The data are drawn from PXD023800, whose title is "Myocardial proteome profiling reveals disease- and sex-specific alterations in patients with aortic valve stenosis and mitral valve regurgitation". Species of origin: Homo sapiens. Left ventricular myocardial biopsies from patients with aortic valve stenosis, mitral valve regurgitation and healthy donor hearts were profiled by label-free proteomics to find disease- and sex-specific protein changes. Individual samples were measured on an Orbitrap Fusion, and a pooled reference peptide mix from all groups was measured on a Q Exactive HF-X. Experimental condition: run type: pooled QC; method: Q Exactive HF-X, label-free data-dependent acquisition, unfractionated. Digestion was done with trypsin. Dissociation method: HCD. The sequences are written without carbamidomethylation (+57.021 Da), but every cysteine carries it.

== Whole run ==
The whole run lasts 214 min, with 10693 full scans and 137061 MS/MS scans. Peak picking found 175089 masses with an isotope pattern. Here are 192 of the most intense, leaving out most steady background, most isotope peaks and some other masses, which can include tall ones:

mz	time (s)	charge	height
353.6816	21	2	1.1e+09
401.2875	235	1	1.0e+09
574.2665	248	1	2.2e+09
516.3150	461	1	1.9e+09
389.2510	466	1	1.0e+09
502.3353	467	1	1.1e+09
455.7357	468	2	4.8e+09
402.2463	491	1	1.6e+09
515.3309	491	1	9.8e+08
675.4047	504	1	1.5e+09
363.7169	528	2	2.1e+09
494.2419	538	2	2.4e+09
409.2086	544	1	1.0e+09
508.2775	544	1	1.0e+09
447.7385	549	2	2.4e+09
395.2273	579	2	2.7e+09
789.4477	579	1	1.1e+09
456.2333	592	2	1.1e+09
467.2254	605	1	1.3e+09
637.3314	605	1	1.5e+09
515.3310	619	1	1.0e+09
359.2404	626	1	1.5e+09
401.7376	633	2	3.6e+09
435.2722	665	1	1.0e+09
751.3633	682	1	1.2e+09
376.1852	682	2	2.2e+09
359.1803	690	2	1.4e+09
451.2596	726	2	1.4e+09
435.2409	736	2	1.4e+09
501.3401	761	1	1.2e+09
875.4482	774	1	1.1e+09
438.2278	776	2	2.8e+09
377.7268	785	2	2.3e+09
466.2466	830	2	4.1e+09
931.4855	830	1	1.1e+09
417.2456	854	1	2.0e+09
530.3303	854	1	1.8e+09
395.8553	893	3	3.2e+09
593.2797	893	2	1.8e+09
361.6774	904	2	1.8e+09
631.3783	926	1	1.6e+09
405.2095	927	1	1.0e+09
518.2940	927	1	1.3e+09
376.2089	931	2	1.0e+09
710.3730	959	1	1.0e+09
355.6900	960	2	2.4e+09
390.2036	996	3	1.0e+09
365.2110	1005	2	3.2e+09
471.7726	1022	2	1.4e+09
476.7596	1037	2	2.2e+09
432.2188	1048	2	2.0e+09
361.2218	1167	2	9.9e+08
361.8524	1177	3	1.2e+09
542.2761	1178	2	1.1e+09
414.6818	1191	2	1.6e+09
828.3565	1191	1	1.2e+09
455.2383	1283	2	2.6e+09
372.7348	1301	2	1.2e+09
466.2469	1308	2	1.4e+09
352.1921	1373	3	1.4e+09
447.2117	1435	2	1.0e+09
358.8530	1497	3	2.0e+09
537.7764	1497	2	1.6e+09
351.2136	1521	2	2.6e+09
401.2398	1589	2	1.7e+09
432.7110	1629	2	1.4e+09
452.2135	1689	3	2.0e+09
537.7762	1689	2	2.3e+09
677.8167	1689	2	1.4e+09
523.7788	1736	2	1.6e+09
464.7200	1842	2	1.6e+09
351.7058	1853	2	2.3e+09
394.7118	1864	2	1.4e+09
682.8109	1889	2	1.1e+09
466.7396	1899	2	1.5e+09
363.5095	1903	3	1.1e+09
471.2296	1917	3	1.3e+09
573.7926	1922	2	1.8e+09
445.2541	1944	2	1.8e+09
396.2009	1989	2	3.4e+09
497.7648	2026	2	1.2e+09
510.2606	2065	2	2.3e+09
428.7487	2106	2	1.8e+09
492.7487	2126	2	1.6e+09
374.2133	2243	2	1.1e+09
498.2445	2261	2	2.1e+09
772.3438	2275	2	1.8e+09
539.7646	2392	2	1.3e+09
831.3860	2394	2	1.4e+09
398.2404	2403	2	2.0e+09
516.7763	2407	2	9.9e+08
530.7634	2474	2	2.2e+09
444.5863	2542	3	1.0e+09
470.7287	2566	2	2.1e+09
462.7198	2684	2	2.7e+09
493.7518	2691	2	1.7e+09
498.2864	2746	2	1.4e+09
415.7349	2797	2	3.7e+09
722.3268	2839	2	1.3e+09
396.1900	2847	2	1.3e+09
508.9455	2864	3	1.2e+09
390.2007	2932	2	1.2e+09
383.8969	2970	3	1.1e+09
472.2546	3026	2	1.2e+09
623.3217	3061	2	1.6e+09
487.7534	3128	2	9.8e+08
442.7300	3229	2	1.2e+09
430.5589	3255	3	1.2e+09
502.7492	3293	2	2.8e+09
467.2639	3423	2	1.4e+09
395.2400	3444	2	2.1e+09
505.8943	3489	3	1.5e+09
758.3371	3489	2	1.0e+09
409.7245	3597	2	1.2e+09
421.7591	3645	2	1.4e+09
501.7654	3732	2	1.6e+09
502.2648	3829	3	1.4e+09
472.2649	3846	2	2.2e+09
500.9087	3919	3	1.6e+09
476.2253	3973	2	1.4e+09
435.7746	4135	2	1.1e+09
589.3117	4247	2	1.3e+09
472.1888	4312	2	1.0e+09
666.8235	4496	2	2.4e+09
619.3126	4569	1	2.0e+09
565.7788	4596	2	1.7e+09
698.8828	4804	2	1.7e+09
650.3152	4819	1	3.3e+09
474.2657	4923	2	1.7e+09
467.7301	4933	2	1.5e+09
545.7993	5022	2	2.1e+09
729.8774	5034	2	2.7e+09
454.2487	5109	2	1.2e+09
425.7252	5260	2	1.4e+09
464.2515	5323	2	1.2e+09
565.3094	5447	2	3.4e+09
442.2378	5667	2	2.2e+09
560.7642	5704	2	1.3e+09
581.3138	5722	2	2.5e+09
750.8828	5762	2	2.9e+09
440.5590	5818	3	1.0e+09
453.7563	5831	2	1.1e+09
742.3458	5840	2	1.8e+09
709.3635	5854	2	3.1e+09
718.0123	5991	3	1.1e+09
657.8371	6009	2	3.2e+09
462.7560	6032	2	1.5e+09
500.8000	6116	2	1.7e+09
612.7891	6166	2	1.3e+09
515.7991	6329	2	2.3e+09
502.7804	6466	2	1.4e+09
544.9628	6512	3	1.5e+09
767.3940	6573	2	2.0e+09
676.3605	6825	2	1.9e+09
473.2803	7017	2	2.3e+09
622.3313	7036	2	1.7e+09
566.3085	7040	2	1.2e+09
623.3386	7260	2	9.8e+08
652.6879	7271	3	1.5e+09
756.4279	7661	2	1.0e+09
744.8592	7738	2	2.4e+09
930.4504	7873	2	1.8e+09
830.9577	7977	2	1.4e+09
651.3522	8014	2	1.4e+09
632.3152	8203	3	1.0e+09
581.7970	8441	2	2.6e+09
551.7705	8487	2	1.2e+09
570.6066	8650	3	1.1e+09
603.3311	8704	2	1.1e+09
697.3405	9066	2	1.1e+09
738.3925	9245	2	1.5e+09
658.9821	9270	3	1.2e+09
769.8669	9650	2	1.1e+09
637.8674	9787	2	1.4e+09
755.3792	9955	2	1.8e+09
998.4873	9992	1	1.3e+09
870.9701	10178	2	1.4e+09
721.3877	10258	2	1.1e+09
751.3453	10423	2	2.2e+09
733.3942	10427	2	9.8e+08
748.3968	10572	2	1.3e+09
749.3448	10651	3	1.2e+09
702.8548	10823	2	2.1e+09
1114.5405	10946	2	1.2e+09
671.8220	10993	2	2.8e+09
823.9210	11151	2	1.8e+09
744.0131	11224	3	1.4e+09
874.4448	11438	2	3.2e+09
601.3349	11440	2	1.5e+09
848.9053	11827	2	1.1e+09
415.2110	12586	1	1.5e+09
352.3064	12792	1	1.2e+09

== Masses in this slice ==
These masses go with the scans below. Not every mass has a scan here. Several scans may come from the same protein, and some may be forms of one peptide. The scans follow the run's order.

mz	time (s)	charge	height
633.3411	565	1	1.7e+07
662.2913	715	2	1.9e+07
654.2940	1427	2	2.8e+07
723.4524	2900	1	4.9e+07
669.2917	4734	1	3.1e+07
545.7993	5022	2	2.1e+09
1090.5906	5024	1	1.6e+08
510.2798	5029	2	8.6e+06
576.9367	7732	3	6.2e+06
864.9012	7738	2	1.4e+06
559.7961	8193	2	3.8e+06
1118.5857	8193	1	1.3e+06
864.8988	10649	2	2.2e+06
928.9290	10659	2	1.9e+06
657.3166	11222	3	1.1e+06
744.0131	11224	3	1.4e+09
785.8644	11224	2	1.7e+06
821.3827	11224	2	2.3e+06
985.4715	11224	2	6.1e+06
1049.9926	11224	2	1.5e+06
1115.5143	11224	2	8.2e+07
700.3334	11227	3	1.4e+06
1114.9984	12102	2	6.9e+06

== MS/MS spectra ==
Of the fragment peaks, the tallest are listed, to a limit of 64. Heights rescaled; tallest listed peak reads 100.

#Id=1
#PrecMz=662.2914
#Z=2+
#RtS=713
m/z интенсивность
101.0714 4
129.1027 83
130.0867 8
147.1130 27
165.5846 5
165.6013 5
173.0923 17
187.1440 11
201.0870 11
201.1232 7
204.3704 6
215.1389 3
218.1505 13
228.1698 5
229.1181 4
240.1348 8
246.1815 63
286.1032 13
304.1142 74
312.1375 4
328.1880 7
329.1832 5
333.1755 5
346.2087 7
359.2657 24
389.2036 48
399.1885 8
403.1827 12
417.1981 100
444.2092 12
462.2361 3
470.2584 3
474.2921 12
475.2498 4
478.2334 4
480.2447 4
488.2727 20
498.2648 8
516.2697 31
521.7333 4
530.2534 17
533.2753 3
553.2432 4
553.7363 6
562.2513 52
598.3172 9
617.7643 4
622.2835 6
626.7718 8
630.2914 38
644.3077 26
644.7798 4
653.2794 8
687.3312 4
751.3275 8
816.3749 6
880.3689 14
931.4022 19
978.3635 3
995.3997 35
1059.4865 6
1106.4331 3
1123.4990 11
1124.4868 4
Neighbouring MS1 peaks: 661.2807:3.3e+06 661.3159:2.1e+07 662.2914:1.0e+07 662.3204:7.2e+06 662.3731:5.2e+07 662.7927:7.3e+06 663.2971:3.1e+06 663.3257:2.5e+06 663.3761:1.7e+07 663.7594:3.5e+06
Annotated peaks: y1 = 147.1130, y2 = 218.1505, y3 = 346.2087, y4 = 475.2498, y5 = 622.2835, y6 = 751.3275, y7 = 880.3689, y8 = 995.3997, y9 = 1123.4990, y9 2+ = 562.2513, y10 2+ = 626.7718, b2 = 201.0870, b3 = 329.1832, b4 = 444.2092, b8 = 978.3635, b9 = 1106.4331, y1-H2O = 129.1027, y1-NH3 = 130.0867, y2-NH3 = 201.1232, y6-CH4SO = 687.3312, y7-CH4SO = 816.3749, y8-CH4SO = 931.4022, y9-CH4SO 2+ = 530.2534, y9-H2O 2+ = 553.2432, y9-NH3 2+ = 553.7363, y10-H2O 2+ = 617.7643, a2 = 173.0923, precursor-CH4SO 2+ = 630.2914, precursor-H2O 2+ = 653.2794, immonium Q = 101.0714
Candidate: AEKDEEM(ox)EQAK (0.99)
Source protein: Myosin-7 (MYH7, P12883) (or a close relative)

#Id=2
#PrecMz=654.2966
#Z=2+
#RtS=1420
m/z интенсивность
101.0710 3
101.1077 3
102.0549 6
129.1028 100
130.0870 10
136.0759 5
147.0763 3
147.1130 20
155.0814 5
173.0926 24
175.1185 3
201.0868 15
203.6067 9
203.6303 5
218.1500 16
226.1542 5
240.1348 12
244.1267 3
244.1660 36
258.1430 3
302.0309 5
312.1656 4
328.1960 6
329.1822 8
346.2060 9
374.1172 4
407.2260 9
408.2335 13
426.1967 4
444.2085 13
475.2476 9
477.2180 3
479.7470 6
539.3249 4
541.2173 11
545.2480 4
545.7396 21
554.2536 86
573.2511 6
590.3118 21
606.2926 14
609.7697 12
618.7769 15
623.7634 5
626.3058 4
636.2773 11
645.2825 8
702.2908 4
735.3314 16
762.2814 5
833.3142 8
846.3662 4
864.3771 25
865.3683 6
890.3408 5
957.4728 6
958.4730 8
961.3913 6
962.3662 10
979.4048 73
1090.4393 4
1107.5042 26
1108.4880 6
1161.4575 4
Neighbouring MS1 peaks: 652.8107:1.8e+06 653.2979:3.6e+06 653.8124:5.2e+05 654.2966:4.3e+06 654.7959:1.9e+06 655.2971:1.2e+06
Against scan 1, this peptide measures about 15.99 Da lighter. The peaks in common include scan 1's b2, b3, b4, y1, y2, y3 and y4. Moved by the same mass: scan 1's b9 to 1090.4393, y5 to 606.2926, y6 to 735.3314, y7 to 864.3771, y8 to 979.4048.
Annotated peaks: y1 = 147.1130, y2 = 218.1500, y3 = 346.2060, y4 = 475.2476, y5 = 606.2926, y6 = 735.3314, y7 = 864.3771, y8 = 979.4048, y9 = 1107.5042, y9 2+ = 554.2536, y10 2+ = 618.7769, b2 = 201.0868, b3 = 329.1822, b4 = 444.2085, b5 = 573.2511, b6 = 702.2908, b9 = 1090.4393, y1-H2O = 129.1028, y1-NH3 = 130.0870, y3-H2O = 328.1960, y7-H2O = 846.3662, y8-H2O = 961.3913, y9-H2O 2+ = 545.2480, y9-NH3 2+ = 545.7396, y10-H2O 2+ = 609.7697, b4-H2O = 426.1967, a2 = 173.0926, precursor-H2O 2+ = 645.2825, internal EK-H2O = 240.1348, internal EK = 258.1430, internal DEE = 374.1172, immonium Q = 101.0710, immonium K = 101.1077, immonium E = 102.0549
Candidate: AEKDEEMEQAK (0.99)
Source protein: Myosin-7 (MYH7, P12883) (or a close relative)

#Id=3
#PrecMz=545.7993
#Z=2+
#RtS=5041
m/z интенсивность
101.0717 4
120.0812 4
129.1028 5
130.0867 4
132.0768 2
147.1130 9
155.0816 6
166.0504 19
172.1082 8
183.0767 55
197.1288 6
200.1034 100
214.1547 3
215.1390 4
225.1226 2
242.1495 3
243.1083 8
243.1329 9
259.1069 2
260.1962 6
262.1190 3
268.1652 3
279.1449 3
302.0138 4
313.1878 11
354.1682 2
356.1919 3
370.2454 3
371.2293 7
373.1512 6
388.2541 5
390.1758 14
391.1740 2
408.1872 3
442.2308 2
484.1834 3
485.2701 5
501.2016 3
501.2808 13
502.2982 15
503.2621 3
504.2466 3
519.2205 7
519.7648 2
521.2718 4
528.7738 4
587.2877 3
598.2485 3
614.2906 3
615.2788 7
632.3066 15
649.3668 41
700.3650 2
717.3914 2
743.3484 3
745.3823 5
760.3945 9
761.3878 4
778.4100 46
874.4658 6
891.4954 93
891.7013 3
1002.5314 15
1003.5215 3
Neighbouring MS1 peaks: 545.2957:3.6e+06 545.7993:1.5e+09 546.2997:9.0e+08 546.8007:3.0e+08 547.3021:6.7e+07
Annotated peaks: y1 = 147.1130, y2 = 260.1962, y3 = 388.2541, y4 = 502.2982, y5 = 649.3668, y6 = 778.4100, y7 = 891.4954, b2 = 200.1034, b3 = 313.1878, b4 = 442.2308, y1-H2O = 129.1028, y1-NH3 = 130.0867, y3-H2O = 370.2454, y3-NH3 = 371.2293, y4-NH3 = 485.2701, y6-H2O = 760.3945, y6-NH3 = 761.3878, y7-NH3 = 874.4658, y8-NH3 = 1002.5314, b2-NH3 = 183.0767, a2 = 172.1082, internal QL-CO = 214.1547, internal LE-CO = 215.1390, internal LE-H2O = 225.1226, internal QL = 242.1495, internal NQ = 243.1083, internal LE = 243.1329, internal FN = 262.1190, internal NQI = 356.1919, internal FNQ = 390.1758, internal FNQI = 503.2621, internal LEFN = 504.2466, internal EFNQ = 519.2205, immonium Q = 101.0717, immonium F = 120.0812
Candidate: AQLEFNQIK (0.99)
Source protein: Myosin-7 (MYH7, P12883) (or a close relative)

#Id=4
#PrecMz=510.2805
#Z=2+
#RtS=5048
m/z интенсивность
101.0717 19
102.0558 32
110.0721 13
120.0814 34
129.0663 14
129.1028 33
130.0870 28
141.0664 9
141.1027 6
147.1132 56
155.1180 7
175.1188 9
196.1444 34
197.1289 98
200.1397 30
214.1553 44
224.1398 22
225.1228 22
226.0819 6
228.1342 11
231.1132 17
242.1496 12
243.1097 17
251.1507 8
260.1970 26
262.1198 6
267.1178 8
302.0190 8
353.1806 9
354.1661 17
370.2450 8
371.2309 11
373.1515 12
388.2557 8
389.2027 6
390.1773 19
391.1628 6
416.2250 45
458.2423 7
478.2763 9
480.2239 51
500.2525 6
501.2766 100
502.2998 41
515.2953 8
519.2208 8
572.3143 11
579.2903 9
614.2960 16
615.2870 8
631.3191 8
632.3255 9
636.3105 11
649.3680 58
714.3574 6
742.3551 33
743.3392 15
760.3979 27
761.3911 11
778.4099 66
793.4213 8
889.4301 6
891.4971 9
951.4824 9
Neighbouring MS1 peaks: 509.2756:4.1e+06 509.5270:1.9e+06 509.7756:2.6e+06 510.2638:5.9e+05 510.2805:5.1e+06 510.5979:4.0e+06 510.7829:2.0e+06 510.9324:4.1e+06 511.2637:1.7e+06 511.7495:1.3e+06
Relative to scan 3, the neutral mass is about 71.04 Da lighter. The peaks in common include that scan's y1, y2, y3, y4, y5, y6 and y7. Moved by the same mass: scan 3's b3 to 242.1496 (b2 here).
Annotated peaks: y1 = 147.1132, y2 = 260.1970, y3 = 388.2557, y4 = 502.2998, y5 = 649.3680, y6 = 778.4099, y7 = 891.4971, b2 = 242.1496, y1-H2O = 129.1028, y1-NH3 = 130.0870, y3-H2O = 370.2450, y3-NH3 = 371.2309, y6-H2O = 760.3979, y6-NH3 = 761.3911, b2-H2O = 224.1398, b2-NH3 = 225.1228, b3-H2O = 353.1806, b3-NH3 = 354.1661, b4-H2O = 500.2525, b5-H2O = 614.2960, b6-H2O = 742.3551, b6-NH3 = 743.3392, a1 = 101.0717, a2 = 214.1553, precursor-H2O 2+ = 501.2766, internal NQ = 243.1097, internal FN = 262.1198, internal EFN-H2O = 373.1515, internal FNQ = 390.1773, internal EFN = 391.1628, internal EFNQ = 519.2208, immonium E = 102.0558, immonium F = 120.0814
Candidate: QLEFNQIK (0.99)
Source protein: Myosin-7 (MYH7, P12883) (or a close relative)

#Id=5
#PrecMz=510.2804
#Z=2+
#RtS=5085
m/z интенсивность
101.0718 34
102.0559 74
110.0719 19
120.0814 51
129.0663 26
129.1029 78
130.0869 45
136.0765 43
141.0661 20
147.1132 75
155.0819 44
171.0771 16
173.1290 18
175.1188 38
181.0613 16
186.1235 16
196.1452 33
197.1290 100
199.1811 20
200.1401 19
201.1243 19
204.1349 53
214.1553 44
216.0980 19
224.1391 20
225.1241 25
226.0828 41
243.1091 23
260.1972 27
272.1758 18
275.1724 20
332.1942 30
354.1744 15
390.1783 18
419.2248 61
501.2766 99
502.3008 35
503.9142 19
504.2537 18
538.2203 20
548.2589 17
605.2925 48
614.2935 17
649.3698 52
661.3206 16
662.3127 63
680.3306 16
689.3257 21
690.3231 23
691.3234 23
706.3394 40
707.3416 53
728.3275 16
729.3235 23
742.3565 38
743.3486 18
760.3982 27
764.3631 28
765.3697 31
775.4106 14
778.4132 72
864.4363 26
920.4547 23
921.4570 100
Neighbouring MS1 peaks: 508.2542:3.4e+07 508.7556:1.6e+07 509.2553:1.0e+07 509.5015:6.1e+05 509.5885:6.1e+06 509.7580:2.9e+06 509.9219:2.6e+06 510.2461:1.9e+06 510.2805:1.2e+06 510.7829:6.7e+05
Same precursor as scan 4. Shared peaks include that scan's y1, y2, y4, y5 and y6.
Annotated peaks: y1 = 147.1132, y2 = 260.1972, y4 = 502.3008, y5 = 649.3698, y6 = 778.4132, y1-H2O = 129.1029, y1-NH3 = 130.0869, y6-H2O = 760.3982, b2-H2O = 224.1391, b2-NH3 = 225.1241, b5-H2O = 614.2935, b6-H2O = 742.3565, a1 = 101.0718, a2 = 214.1553, precursor-H2O 2+ = 501.2766, internal FNQ = 390.1783, immonium E = 102.0559, immonium F = 120.0814
Candidate: QLEFNQIK (0.99)
Source protein: Myosin-7 (MYH7, P12883) (or a close relative)

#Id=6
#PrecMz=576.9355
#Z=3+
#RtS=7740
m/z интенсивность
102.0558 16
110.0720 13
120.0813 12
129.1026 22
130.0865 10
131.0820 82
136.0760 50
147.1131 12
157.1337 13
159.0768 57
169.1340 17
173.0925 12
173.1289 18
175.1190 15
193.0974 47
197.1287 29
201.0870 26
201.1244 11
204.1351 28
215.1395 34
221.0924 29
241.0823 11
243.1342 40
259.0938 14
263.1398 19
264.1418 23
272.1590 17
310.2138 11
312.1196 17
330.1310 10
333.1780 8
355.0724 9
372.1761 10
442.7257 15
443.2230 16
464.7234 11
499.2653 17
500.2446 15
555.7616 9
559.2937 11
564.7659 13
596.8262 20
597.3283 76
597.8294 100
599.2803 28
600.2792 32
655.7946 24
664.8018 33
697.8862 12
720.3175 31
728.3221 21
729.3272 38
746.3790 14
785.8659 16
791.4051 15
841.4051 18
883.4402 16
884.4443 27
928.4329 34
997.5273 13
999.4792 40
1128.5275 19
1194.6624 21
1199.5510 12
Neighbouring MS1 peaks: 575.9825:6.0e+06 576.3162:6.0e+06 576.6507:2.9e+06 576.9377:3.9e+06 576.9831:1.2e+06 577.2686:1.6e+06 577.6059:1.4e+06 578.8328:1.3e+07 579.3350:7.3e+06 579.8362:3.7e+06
Annotated peaks: y1 = 147.1131, y2 = 204.1351, y3 = 333.1780, y5 = 599.2803, y6 = 728.3221, y7 = 841.4051, y8 = 928.4329, y8 2+ = 464.7234, y9 = 999.4792, y9 2+ = 500.2446, y10 = 1128.5275, y10 2+ = 564.7659, y11 = 1199.5510, y11 2+ = 600.2792, y12 2+ = 664.8018, y13 2+ = 729.3272, y14 2+ = 785.8659, b2 = 159.0768, b3 = 272.1590, y1-H2O = 129.1026, y1-NH3 = 130.0865, y10-H2O 2+ = 555.7616, y12-H2O 2+ = 655.7946, y13-H2O 2+ = 720.3175, a2 = 131.0820, internal EA-CO = 173.0925, internal SL-CO = 173.1289, internal EA = 201.0870, internal SL = 201.1244, internal LE-CO = 215.1395, internal EE-H2O = 241.0823, internal LE = 243.1342, internal EE = 259.0938, internal EEA-H2O = 312.1196, internal EEA = 330.1310, internal LEE = 372.1761, immonium E = 102.0558, immonium H = 110.0720
Candidate: SALEEAEASLEHEEGK (0.99)
Source protein: Myosin-7 (MYH7, P12883) (or a close relative)

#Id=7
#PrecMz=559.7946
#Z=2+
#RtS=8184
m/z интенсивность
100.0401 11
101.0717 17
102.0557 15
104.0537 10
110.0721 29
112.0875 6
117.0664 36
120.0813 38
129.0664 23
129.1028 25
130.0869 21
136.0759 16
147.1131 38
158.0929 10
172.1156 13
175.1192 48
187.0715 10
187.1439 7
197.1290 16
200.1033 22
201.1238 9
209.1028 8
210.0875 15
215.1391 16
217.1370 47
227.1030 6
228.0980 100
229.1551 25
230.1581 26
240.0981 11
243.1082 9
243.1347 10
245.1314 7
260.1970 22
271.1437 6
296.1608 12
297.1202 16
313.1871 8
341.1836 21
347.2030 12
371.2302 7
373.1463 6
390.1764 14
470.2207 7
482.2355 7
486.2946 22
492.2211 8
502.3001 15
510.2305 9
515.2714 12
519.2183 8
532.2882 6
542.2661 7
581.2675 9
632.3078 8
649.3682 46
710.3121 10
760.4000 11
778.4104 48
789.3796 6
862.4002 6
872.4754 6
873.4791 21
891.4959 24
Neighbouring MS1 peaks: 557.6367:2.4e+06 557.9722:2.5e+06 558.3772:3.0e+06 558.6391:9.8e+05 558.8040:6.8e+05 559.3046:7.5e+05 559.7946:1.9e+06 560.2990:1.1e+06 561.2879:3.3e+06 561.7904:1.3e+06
Relative to scan 3, this peptide measures about 27.99 Da heavier. Shared peaks include that scan's y1, y2, y4, y5, y6 and y7. Moved by the same mass: that scan's b2 to 228.0980, b3 to 341.1836, b4 to 470.2207.
Annotated peaks: y1 = 147.1131, y2 = 260.1970, y4 = 502.3001, y5 = 649.3682, y6 = 778.4104, y7 = 891.4959, b1 = 100.0401, b2 = 228.0980, b3 = 341.1836, b4 = 470.2207, y1-H2O = 129.1028, y1-NH3 = 130.0869, y3-NH3 = 371.2302, y6-H2O = 760.4000, y7-H2O = 873.4791, b2-H2O = 210.0875, a2 = 200.1033, a3 = 313.1871, internal LE-CO = 215.1391, internal NQ = 243.1082, internal LE = 243.1347, internal FNQ = 390.1764, internal EFNQ = 519.2183, immonium Q = 101.0717, immonium E = 102.0557, immonium F = 120.0813
Candidate: (fo)-AQLEFNQIK (0.90)
Source protein: Myosin-7 (MYH7, P12883) (or a close relative)

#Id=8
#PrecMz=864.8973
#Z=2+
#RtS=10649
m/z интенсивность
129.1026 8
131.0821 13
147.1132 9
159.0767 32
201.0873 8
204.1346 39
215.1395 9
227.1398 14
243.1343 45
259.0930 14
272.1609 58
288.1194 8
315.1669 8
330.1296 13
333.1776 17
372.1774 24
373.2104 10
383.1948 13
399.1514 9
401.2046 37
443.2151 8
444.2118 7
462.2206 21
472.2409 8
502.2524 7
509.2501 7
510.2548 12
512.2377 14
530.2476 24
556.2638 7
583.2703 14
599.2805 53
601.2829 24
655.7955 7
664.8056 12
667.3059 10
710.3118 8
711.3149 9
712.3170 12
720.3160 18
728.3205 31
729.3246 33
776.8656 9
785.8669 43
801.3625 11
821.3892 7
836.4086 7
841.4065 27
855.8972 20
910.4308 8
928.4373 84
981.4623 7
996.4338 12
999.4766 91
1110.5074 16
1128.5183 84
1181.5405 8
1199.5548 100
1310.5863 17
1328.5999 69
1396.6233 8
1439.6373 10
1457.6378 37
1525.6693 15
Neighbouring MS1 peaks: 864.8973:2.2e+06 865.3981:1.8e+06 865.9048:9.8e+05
Same neutral mass as scan 6, in a different charge state, but 48 min later. Recurring here: that scan's y7, y8, y9, y10, y11, y12 2+, y13 2+ and y14 2+.
Annotated peaks: y1 = 147.1132, y2 = 204.1346, y3 = 333.1776, y4 = 462.2206, y5 = 599.2805, y6 = 728.3205, y7 = 841.4065, y8 = 928.4373, y9 = 999.4766, y10 = 1128.5183, y11 = 1199.5548, y12 = 1328.5999, y12 2+ = 664.8056, y13 = 1457.6378, y13 2+ = 729.3246, y14 2+ = 785.8669, y15 2+ = 821.3892, b2 = 159.0767, b3 = 272.1609, b4 = 401.2046, b5 = 530.2476, b6 = 601.2829, b8 = 801.3625, b13 = 1396.6233, b14 = 1525.6693, y1-H2O = 129.1026, y3-H2O = 315.1669, y4-H2O = 444.2118, y6-H2O = 710.3118, y8-H2O = 910.4308, y9-H2O = 981.4623, y10-H2O = 1110.5074, y11-H2O = 1181.5405, y12-H2O = 1310.5863, y12-H2O 2+ = 655.7955, y13-H2O = 1439.6373, y13-H2O 2+ = 720.3160, y14-H2O 2+ = 776.8656, b4-H2O = 383.1948, b5-H2O = 512.2377, b6-H2O = 583.2703, b7-H2O = 712.3170, a2 = 131.0821, a4 = 373.2104, a5 = 502.2524, precursor-H2O 2+ = 855.8972, internal EA = 201.0873, internal LE-CO = 215.1395, internal LE = 243.1343, internal EE = 259.0930, internal EAS = 288.1194, internal EEA = 330.1296, internal LEE = 372.1774, internal ALEE = 443.2151
Candidate: SALEEAEASLEHEEGK (0.99)
Source protein: Myosin-7 (MYH7, P12883) (or a close relative)

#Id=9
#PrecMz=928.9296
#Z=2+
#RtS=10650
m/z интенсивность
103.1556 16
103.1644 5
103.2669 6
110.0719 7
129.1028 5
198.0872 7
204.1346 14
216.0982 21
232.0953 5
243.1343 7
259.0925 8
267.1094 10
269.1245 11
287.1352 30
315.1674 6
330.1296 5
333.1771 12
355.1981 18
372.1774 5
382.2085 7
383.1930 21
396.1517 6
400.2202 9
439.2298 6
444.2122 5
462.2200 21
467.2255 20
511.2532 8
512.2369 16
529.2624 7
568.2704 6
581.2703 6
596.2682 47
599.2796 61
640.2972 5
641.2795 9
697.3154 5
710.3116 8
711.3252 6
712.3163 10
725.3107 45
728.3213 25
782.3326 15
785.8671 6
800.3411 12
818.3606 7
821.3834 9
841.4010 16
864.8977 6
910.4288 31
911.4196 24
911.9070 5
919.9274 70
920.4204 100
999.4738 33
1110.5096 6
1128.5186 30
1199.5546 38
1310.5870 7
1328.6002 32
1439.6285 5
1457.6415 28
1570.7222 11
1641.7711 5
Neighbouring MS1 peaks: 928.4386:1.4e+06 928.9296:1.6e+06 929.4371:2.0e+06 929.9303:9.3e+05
Relative to scan 6, the neutral mass is about 128.06 Da heavier. The peaks in common include that scan's y3, y5, y6, y7, y9, y10, y11 and y14 2+. Moved by the same mass: that scan's b2 to 287.1352 (b3 here), b3 to 400.2202 (b4 here).
Annotated peaks: y2 = 204.1346, y3 = 333.1771, y4 = 462.2200, y5 = 599.2796, y6 = 728.3213, y7 = 841.4010, y9 = 999.4738, y10 = 1128.5186, y11 = 1199.5546, y12 = 1328.6002, y13 = 1457.6415, y14 = 1570.7222, y14 2+ = 785.8671, y15 = 1641.7711, y15 2+ = 821.3834, y16 2+ = 864.8977, b2 = 216.0982, b3 = 287.1352, b4 = 400.2202, b5 = 529.2624, y1-H2O = 129.1028, y3-H2O = 315.1674, y4-H2O = 444.2122, y5-H2O = 581.2703, y6-H2O = 710.3116, y8-H2O = 910.4288, y10-H2O = 1110.5096, y12-H2O = 1310.5870, y13-H2O = 1439.6285, b2-H2O = 198.0872, b3-H2O = 269.1245, b4-H2O = 382.2085, b4-NH3 = 383.1930, b5-H2O = 511.2532, b5-NH3 = 512.2369, b6-H2O = 640.2972, b6-NH3 = 641.2795, b7-H2O = 711.3252, b7-NH3 = 712.3163, b9-H2O = 911.4196, b15-H2O 2+ = 818.3606, precursor-H2O 2+ = 919.9274, precursor-NH3 2+ = 920.4204, internal LE = 243.1343, internal EE = 259.0925, internal EH = 267.1094, internal EEA = 330.1296, internal LEE = 372.1774, internal EHE = 396.1517, internal SLEH = 467.2255, immonium H = 110.0719
Candidate: QSALEEAEASLEHEEGK (0.99)
Source protein: Myosin-7 (MYH7, P12883) (or a close relative)

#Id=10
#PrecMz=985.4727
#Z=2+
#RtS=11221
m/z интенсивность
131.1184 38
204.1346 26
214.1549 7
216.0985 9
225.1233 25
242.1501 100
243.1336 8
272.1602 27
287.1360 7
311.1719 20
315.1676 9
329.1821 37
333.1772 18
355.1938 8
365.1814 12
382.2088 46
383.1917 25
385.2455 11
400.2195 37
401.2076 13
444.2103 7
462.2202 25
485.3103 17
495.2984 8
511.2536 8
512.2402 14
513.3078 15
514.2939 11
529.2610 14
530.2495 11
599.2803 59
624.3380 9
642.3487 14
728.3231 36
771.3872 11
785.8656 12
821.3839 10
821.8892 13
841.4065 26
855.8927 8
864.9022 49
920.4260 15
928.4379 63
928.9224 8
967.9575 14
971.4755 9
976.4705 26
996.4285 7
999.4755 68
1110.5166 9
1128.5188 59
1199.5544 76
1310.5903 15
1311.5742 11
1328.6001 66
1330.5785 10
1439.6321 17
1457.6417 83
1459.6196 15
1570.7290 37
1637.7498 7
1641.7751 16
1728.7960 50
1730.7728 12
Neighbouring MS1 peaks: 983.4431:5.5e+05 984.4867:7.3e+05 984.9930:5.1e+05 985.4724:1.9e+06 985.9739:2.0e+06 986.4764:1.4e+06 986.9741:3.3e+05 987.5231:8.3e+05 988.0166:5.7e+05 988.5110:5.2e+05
Against scan 9, this peptide measures about 113.09 Da heavier. Shared peaks include that scan's y11, y12, y13, y14, y14 2+, y15, y15 2+ and y16 2+. Moved by the same mass: that scan's b2 to 329.1821 (b3 here), b3 to 400.2195 (b4 here), b4 to 513.3078 (b5 here), b5 to 642.3487 (b6 here).
Annotated peaks: y2 = 204.1346, y3 = 333.1772, y4 = 462.2202, y5 = 599.2803, y6 = 728.3231, y7 = 841.4065, y8 = 928.4379, y9 = 999.4755, y10 = 1128.5188, y11 = 1199.5544, y12 = 1328.6001, y13 = 1457.6417, y14 = 1570.7290, y14 2+ = 785.8656, y15 = 1641.7751, y15 2+ = 821.3839, y16 = 1728.7960, y16 2+ = 864.9022, y17 2+ = 928.9224, b2 = 242.1501, b3 = 329.1821, b4 = 400.2195, b5 = 513.3078, b6 = 642.3487, b7 = 771.3872, b9 = 971.4755, y3-H2O = 315.1676, y4-H2O = 444.2103, y10-H2O = 1110.5166, y12-H2O = 1310.5903, y12-NH3 = 1311.5742, y13-H2O = 1439.6321, y16-H2O 2+ = 855.8927, y17-NH3 2+ = 920.4260, b2-NH3 = 225.1233, b3-H2O = 311.1719, b4-H2O = 382.2088, b4-NH3 = 383.1917, b5-H2O = 495.2984, b6-H2O = 624.3380, a2 = 214.1549, a5 = 485.3103, precursor-H2O 2+ = 976.4705, internal QS = 216.0985, internal LE = 243.1336, internal SAL = 272.1602, internal QSA = 287.1360, y15 2+ isotope = 821.8892
Candidate: LQSALEEAEASLEHEEGK (0.99)
Source protein: Myosin-7 (MYH7, P12883) (or a close relative)

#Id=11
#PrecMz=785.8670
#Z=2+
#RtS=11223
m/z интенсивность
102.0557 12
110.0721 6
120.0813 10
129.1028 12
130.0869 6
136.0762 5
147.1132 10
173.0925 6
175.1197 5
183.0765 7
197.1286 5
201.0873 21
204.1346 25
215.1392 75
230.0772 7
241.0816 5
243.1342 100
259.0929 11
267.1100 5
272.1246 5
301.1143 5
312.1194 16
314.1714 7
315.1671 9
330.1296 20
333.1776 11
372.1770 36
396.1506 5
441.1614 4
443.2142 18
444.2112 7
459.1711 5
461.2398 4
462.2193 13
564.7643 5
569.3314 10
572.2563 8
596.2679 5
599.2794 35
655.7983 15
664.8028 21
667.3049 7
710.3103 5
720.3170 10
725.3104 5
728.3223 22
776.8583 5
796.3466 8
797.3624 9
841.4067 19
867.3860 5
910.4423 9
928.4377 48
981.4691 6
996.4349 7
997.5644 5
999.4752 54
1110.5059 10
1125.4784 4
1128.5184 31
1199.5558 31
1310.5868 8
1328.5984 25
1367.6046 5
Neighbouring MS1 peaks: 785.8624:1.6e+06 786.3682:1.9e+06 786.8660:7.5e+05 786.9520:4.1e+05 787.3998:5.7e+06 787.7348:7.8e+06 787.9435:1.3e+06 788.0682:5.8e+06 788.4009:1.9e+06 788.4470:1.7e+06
Against scan 8, the neutral mass is about 158.06 Da lighter. Recurring here: scan 8's y6, y7, y8, y9, y10, y11, y12 and y12 2+. Moved by the same mass: that scan's b5 to 372.1770 (b3 here), b6 to 443.2142 (b4 here), b14 to 1367.6046 (b12 here).
Annotated peaks: y1 = 147.1132, y2 = 204.1346, y3 = 333.1776, y4 = 462.2193, y5 = 599.2794, y6 = 728.3223, y7 = 841.4067, y8 = 928.4377, y9 = 999.4752, y10 = 1128.5184, y10 2+ = 564.7643, y11 = 1199.5558, y12 = 1328.5984, y12 2+ = 664.8028, b2 = 243.1342, b3 = 372.1770, b4 = 443.2142, b5 = 572.2563, b12 = 1367.6046, y1-H2O = 129.1028, y1-NH3 = 130.0869, y3-H2O = 315.1671, y4-H2O = 444.2112, y6-H2O = 710.3103, y9-H2O = 981.4691, y10-H2O = 1110.5059, y12-H2O = 1310.5868, y12-H2O 2+ = 655.7983, y13-H2O 2+ = 720.3170, a2 = 215.1392, precursor-H2O 2+ = 776.8583, internal EA-CO = 173.0925, internal EA-H2O = 183.0765, internal EA = 201.0873, internal EE-H2O = 241.0816, internal EE = 259.0929, internal EH = 267.1100, internal AEA = 272.1246, internal EEA-H2O = 312.1194, internal EEA = 330.1296, internal EHE = 396.1506, internal EEAE = 459.1711, immonium E = 102.0557, immonium H = 110.0721
Candidate: LEEAEASLEHEEGK (0.99)
Source protein: Myosin-7 (MYH7, P12883) (or a close relative)

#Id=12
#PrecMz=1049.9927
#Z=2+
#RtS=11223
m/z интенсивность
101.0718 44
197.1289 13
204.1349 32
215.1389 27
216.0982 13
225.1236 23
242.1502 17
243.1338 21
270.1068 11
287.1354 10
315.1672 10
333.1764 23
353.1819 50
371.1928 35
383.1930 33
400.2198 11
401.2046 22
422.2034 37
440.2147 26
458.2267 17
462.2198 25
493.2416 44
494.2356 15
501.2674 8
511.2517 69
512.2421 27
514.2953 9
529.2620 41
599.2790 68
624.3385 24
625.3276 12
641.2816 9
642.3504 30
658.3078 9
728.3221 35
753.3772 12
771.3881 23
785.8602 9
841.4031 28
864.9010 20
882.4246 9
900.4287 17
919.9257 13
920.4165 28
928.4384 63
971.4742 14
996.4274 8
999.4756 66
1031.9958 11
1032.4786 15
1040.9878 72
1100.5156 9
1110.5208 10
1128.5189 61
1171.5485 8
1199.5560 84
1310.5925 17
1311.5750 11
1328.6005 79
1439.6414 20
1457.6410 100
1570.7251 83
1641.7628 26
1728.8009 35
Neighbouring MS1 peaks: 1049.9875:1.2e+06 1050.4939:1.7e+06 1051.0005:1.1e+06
Against scan 10, this peptide measures about 129.04 Da heavier. The two peak together, so the shorter may have broken off the longer in the ion source. The peaks in common include that scan's y11, y12, y13, y14, y14 2+, y15, y16 and y16 2+. Shifted by that mass: scan 10's b2 to 371.1928 (b3 here), b3 to 458.2267 (b4 here), b4 to 529.2620 (b5 here), b5 to 642.3504 (b6 here), b6 to 771.3881 (b7 here).
Annotated peaks: y2 = 204.1349, y3 = 333.1764, y4 = 462.2198, y5 = 599.2790, y6 = 728.3221, y7 = 841.4031, y8 = 928.4384, y9 = 999.4756, y10 = 1128.5189, y11 = 1199.5560, y12 = 1328.6005, y13 = 1457.6410, y14 = 1570.7251, y14 2+ = 785.8602, y15 = 1641.7628, y16 = 1728.8009, y16 2+ = 864.9010, b2 = 243.1338, b3 = 371.1928, b4 = 458.2267, b5 = 529.2620, b6 = 642.3504, b7 = 771.3881, b8 = 900.4287, b9 = 971.4742, b10 = 1100.5156, b11 = 1171.5485, y3-H2O = 315.1672, y12-H2O = 1310.5925, y12-NH3 = 1311.5750, y13-H2O = 1439.6414, y17-H2O 2+ = 919.9257, y17-NH3 2+ = 920.4165, b2-H2O = 225.1236, b3-H2O = 353.1819, b4-H2O = 440.2147, b5-H2O = 511.2517, b6-H2O = 624.3385, b7-H2O = 753.3772, b8-H2O = 882.4246, a2 = 215.1389, a5 = 501.2674, precursor-H2O 2+ = 1040.9878, internal QS = 216.0982, internal LQ = 242.1502, internal QSA = 287.1354, internal LQSA = 400.2198, internal SALE = 401.2046, immonium Q = 101.0718
Candidate: ELQSALEEAEASLEHEEGK (0.99)
Source protein: Myosin-7 (MYH7, P12883) (or a close relative)

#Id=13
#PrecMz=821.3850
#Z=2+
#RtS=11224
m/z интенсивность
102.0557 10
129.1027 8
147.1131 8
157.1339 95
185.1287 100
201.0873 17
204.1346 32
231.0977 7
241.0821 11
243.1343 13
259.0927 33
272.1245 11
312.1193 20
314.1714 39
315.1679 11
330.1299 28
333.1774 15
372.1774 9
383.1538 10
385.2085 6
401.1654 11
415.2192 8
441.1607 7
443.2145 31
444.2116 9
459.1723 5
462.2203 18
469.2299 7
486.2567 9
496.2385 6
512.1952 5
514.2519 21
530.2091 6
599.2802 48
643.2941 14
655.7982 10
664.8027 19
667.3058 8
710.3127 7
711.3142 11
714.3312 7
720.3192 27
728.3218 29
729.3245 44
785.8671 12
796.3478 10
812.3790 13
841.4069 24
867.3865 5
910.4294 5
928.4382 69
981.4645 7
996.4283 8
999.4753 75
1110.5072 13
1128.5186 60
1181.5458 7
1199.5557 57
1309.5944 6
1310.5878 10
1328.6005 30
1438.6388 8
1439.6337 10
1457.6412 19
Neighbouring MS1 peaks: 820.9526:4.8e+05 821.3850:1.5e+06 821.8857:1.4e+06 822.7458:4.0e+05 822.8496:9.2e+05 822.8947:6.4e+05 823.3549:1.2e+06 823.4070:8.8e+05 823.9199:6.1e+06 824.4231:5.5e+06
Compared with scan 11, the neutral mass is about 71.04 Da heavier. The two peak together, so the shorter may have broken off the longer in the ion source. Shared peaks include that scan's y6, y7, y8, y9, y10, y11, y12 and y12 2+. Moved by the same mass: that scan's b2 to 314.1714 (b3 here), b3 to 443.2145 (b4 here), b4 to 514.2519 (b5 here), b5 to 643.2941 (b6 here), b12 to 1438.6388 (b13 here).
Annotated peaks: y1 = 147.1131, y2 = 204.1346, y3 = 333.1774, y4 = 462.2203, y5 = 599.2802, y6 = 728.3218, y7 = 841.4069, y8 = 928.4382, y9 = 999.4753, y10 = 1128.5186, y11 = 1199.5557, y12 = 1328.6005, y12 2+ = 664.8027, y13 = 1457.6412, y13 2+ = 729.3245, y14 2+ = 785.8671, b2 = 185.1287, b3 = 314.1714, b4 = 443.2145, b5 = 514.2519, b6 = 643.2941, b7 = 714.3312, b12 = 1309.5944, b13 = 1438.6388, y1-H2O = 129.1027, y3-H2O = 315.1679, y4-H2O = 444.2116, y6-H2O = 710.3127, y8-H2O = 910.4294, y9-H2O = 981.4645, y10-H2O = 1110.5072, y11-H2O = 1181.5458, y12-H2O = 1310.5878, y12-H2O 2+ = 655.7982, y13-H2O = 1439.6337, y13-H2O 2+ = 720.3192, b5-H2O = 496.2385, a2 = 157.1339, a4 = 415.2192, a5 = 486.2567, precursor-H2O 2+ = 812.3790, internal EA = 201.0873, internal EE-CO = 231.0977, internal EE-H2O = 241.0821, internal LE = 243.1343, internal EE = 259.0927, internal AEA = 272.1245, internal EEA-H2O = 312.1193, internal EEA = 330.1299, internal LEE = 372.1774, internal EAEA = 401.1654, internal EEAE = 459.1723, immonium E = 102.0557
Candidate: ALEEAEASLEHEEGK (0.99)
Source protein: Myosin-7 (MYH7, P12883) (or a close relative)

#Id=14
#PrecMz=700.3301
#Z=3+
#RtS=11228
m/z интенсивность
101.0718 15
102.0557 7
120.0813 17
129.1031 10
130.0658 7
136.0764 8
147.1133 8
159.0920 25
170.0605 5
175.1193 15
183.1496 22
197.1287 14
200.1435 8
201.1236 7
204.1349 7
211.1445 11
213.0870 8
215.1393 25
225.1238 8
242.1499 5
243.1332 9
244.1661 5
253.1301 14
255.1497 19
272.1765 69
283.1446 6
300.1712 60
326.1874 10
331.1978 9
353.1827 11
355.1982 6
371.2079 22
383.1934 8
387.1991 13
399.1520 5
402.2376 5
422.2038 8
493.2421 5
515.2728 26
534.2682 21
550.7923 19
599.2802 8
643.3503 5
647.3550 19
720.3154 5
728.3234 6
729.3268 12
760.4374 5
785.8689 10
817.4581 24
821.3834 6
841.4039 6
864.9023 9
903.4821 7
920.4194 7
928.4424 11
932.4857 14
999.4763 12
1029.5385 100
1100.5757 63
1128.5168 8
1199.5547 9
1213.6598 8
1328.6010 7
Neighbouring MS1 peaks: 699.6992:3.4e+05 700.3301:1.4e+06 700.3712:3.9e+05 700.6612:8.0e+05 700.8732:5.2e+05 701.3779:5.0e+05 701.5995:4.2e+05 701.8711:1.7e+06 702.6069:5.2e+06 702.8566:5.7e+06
Same neutral mass as scan 12, in a different charge state and at about the same time. The peaks in common include that scan's y7, y8, y9, y10, y11, y12, y14 2+ and y16 2+.
Annotated peaks: y1 = 147.1133, y2 = 204.1349, y5 = 599.2802, y6 = 728.3234, y7 = 841.4039, y8 = 928.4424, y9 = 999.4763, y10 = 1128.5168, y11 = 1199.5547, y12 = 1328.6010, y13 2+ = 729.3268, y14 2+ = 785.8689, y15 2+ = 821.3834, y16 2+ = 864.9023, b2 = 243.1332, y1-H2O = 129.1031, y13-H2O 2+ = 720.3154, y17-NH3 2+ = 920.4194, b2-H2O = 225.1238, b3-H2O = 353.1827, a1 = 102.0557, a2 = 215.1393, immonium Q = 101.0718
Candidate: ELQSALEEAEASLEHEEGK (0.99)
Source protein: Myosin-7 (MYH7, P12883) (or a close relative)

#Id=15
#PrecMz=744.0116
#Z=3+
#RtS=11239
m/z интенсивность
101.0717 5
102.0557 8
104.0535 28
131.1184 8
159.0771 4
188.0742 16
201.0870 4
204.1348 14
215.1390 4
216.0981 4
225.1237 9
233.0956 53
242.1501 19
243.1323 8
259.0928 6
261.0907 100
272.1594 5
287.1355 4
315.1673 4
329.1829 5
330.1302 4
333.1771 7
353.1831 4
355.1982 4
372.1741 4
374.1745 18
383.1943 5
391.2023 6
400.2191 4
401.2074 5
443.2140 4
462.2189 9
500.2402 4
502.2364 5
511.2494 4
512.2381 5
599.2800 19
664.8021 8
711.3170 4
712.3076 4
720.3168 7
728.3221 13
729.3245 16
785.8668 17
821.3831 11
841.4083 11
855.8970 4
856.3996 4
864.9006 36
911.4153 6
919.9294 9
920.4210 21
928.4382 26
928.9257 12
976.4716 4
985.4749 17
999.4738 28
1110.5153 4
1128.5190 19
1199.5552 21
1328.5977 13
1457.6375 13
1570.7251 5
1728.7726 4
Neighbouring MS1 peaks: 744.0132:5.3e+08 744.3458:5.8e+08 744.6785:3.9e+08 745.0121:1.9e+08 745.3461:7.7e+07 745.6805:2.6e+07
Against scan 12, this peptide measures about 131.04 Da heavier. The two peak together, so the shorter may have broken off the longer in the ion source. Shared peaks include scan 12's y9, y10, y11, y12, y13, y14, y14 2+ and y16 2+. Moved by the same mass: that scan's b2 to 374.1745 (b3 here), b3 to 502.2364 (b4 here).
Annotated peaks: y2 = 204.1348, y3 = 333.1771, y4 = 462.2189, y5 = 599.2800, y6 = 728.3221, y7 = 841.4083, y8 = 928.4382, y9 = 999.4738, y9 2+ = 500.2402, y10 = 1128.5190, y11 = 1199.5552, y12 = 1328.5977, y12 2+ = 664.8021, y13 = 1457.6375, y13 2+ = 729.3245, y14 = 1570.7251, y14 2+ = 785.8668, y15 2+ = 821.3831, y16 2+ = 864.9006, y17 2+ = 928.9257, y18 2+ = 985.4749, b2 = 261.0907, b3 = 374.1745, b4 = 502.2364, y3-H2O = 315.1673, y8-NH3 = 911.4153, y10-H2O = 1110.5153, y13-H2O 2+ = 720.3168, y16-H2O 2+ = 855.8970, y17-H2O 2+ = 919.9294, y17-NH3 2+ = 920.4210, y18-H2O 2+ = 976.4716, a2 = 233.0956, internal SA = 159.0771, internal EA = 201.0870, internal EL-CO = 215.1390, internal QS = 216.0981, internal EL-H2O = 225.1237, internal LQ = 242.1501, internal EL = 243.1323, internal EE = 259.0928, internal SAL = 272.1594, internal QSA = 287.1355, internal LQS = 329.1829, internal EEA = 330.1302, internal LEE = 372.1741, internal LQSA = 400.2191, internal ALEE = 443.2140, immonium Q = 101.0717, immonium E = 102.0557, immonium M = 104.0535, y16-H2O 2+ isotope = 856.3996
Candidate: MELQSALEEAEASLEHEEGK (0.99)
Source protein: Myosin-7 (MYH7, P12883)

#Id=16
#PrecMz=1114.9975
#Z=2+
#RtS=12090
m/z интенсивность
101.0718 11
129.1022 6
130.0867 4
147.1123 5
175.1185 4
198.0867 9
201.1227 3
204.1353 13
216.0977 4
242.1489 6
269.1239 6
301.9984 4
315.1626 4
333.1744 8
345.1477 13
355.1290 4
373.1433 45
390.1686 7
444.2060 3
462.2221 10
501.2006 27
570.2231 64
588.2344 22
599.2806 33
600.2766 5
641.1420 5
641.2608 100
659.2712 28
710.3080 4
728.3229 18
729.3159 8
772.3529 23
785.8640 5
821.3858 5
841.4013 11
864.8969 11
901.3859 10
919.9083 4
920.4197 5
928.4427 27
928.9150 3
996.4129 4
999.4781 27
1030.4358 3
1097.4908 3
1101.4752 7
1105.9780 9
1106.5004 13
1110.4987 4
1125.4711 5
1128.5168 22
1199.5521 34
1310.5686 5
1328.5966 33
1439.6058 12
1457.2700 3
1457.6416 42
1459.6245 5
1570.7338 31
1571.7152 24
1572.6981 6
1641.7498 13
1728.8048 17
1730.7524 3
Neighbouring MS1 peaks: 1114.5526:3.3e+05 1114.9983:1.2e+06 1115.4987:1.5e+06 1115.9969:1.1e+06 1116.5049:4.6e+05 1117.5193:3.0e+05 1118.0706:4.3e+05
Against scan 15, the neutral mass is about 1.03 Da lighter. Shared peaks include that scan's y11, y12, y13, y13 2+, y14, y14 2+, y15 2+ and y16 2+. Moved by the same mass: that scan's b4 to 501.2006.
Annotated peaks: y1 = 147.1123, y2 = 204.1353, y3 = 333.1744, y4 = 462.2221, y5 = 599.2806, y6 = 728.3229, y7 = 841.4013, y8 = 928.4427, y9 = 999.4781, y10 = 1128.5168, y11 = 1199.5521, y11 2+ = 600.2766, y12 = 1328.5966, y13 = 1457.6416, y13 2+ = 729.3159, y14 = 1570.7338, y14 2+ = 785.8640, y15 = 1641.7498, y15 2+ = 821.3858, y16 = 1728.8048, y16 2+ = 864.8969, y17 2+ = 920.4197, b3 = 390.1686, b4 = 501.2006, b5 = 588.2344, b6 = 659.2712, b7 = 772.3529, b8 = 901.3859, b9 = 1030.4358, b10 = 1101.4752, y1-H2O = 129.1022, y1-NH3 = 130.0867, y3-H2O = 315.1626, y4-H2O = 444.2060, y6-H2O = 710.3080, y10-H2O = 1110.4987, y12-H2O = 1310.5686, y13-H2O = 1439.6058, b5-H2O = 570.2231, b6-H2O = 641.2608, precursor-H2O 2+ = 1105.9780, precursor-NH3 2+ = 1106.5004, internal SL = 201.1227
Candidate: M(ox)ELQ(-nh3)SALEEAEASLEHEEGK (0.70)
Source protein: Myosin-7 (MYH7, P12883), if the peptide is right

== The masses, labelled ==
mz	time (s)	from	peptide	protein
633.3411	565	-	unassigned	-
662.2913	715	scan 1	AEKDEEM(ox)EQAK	MYH7 (or a close relative)
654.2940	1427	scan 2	AEKDEEMEQAK	MYH7 (or a close relative)
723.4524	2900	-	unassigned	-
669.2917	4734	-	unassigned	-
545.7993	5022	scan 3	AQLEFNQIK	MYH7 (or a close relative)
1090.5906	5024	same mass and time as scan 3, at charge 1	AQLEFNQIK	MYH7 (or a close relative)
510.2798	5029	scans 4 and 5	QLEFNQIK	MYH7 (or a close relative)
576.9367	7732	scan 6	SALEEAEASLEHEEGK	MYH7 (or a close relative)
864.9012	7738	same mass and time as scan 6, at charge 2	SALEEAEASLEHEEGK	MYH7 (or a close relative)
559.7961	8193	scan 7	(fo)-AQLEFNQIK	MYH7 (or a close relative)
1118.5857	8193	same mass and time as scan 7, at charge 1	(fo)-AQLEFNQIK	MYH7 (or a close relative)
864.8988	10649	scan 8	SALEEAEASLEHEEGK	MYH7 (or a close relative)
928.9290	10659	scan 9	QSALEEAEASLEHEEGK	MYH7 (or a close relative)
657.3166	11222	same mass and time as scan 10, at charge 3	LQSALEEAEASLEHEEGK	MYH7 (or a close relative)
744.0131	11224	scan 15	MELQSALEEAEASLEHEEGK	MYH7
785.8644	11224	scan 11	LEEAEASLEHEEGK	MYH7 (or a close relative)
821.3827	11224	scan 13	ALEEAEASLEHEEGK	MYH7 (or a close relative)
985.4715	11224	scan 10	LQSALEEAEASLEHEEGK	MYH7 (or a close relative)
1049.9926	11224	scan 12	ELQSALEEAEASLEHEEGK	MYH7 (or a close relative)
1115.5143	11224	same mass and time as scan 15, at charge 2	MELQSALEEAEASLEHEEGK	MYH7
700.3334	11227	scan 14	ELQSALEEAEASLEHEEGK	MYH7 (or a close relative)
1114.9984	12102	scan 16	M(ox)ELQ(-nh3)SALEEAEASLEHEEGK (uncertain)	MYH7, if the peptide is right

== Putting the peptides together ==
- Scans 1, 2, 3, 4, 5, 6, 7, 8, 9, 10, 11, 12, 13, 14 and 15: 10 peptides of Myosin-7 (MYH7, P12883). These scans cover residues 1538-1557, 1561-1569 and 1577-1587 of its 1935 residues. 9 of the peptides could also come from a close relative. Scan 16 may belong here too.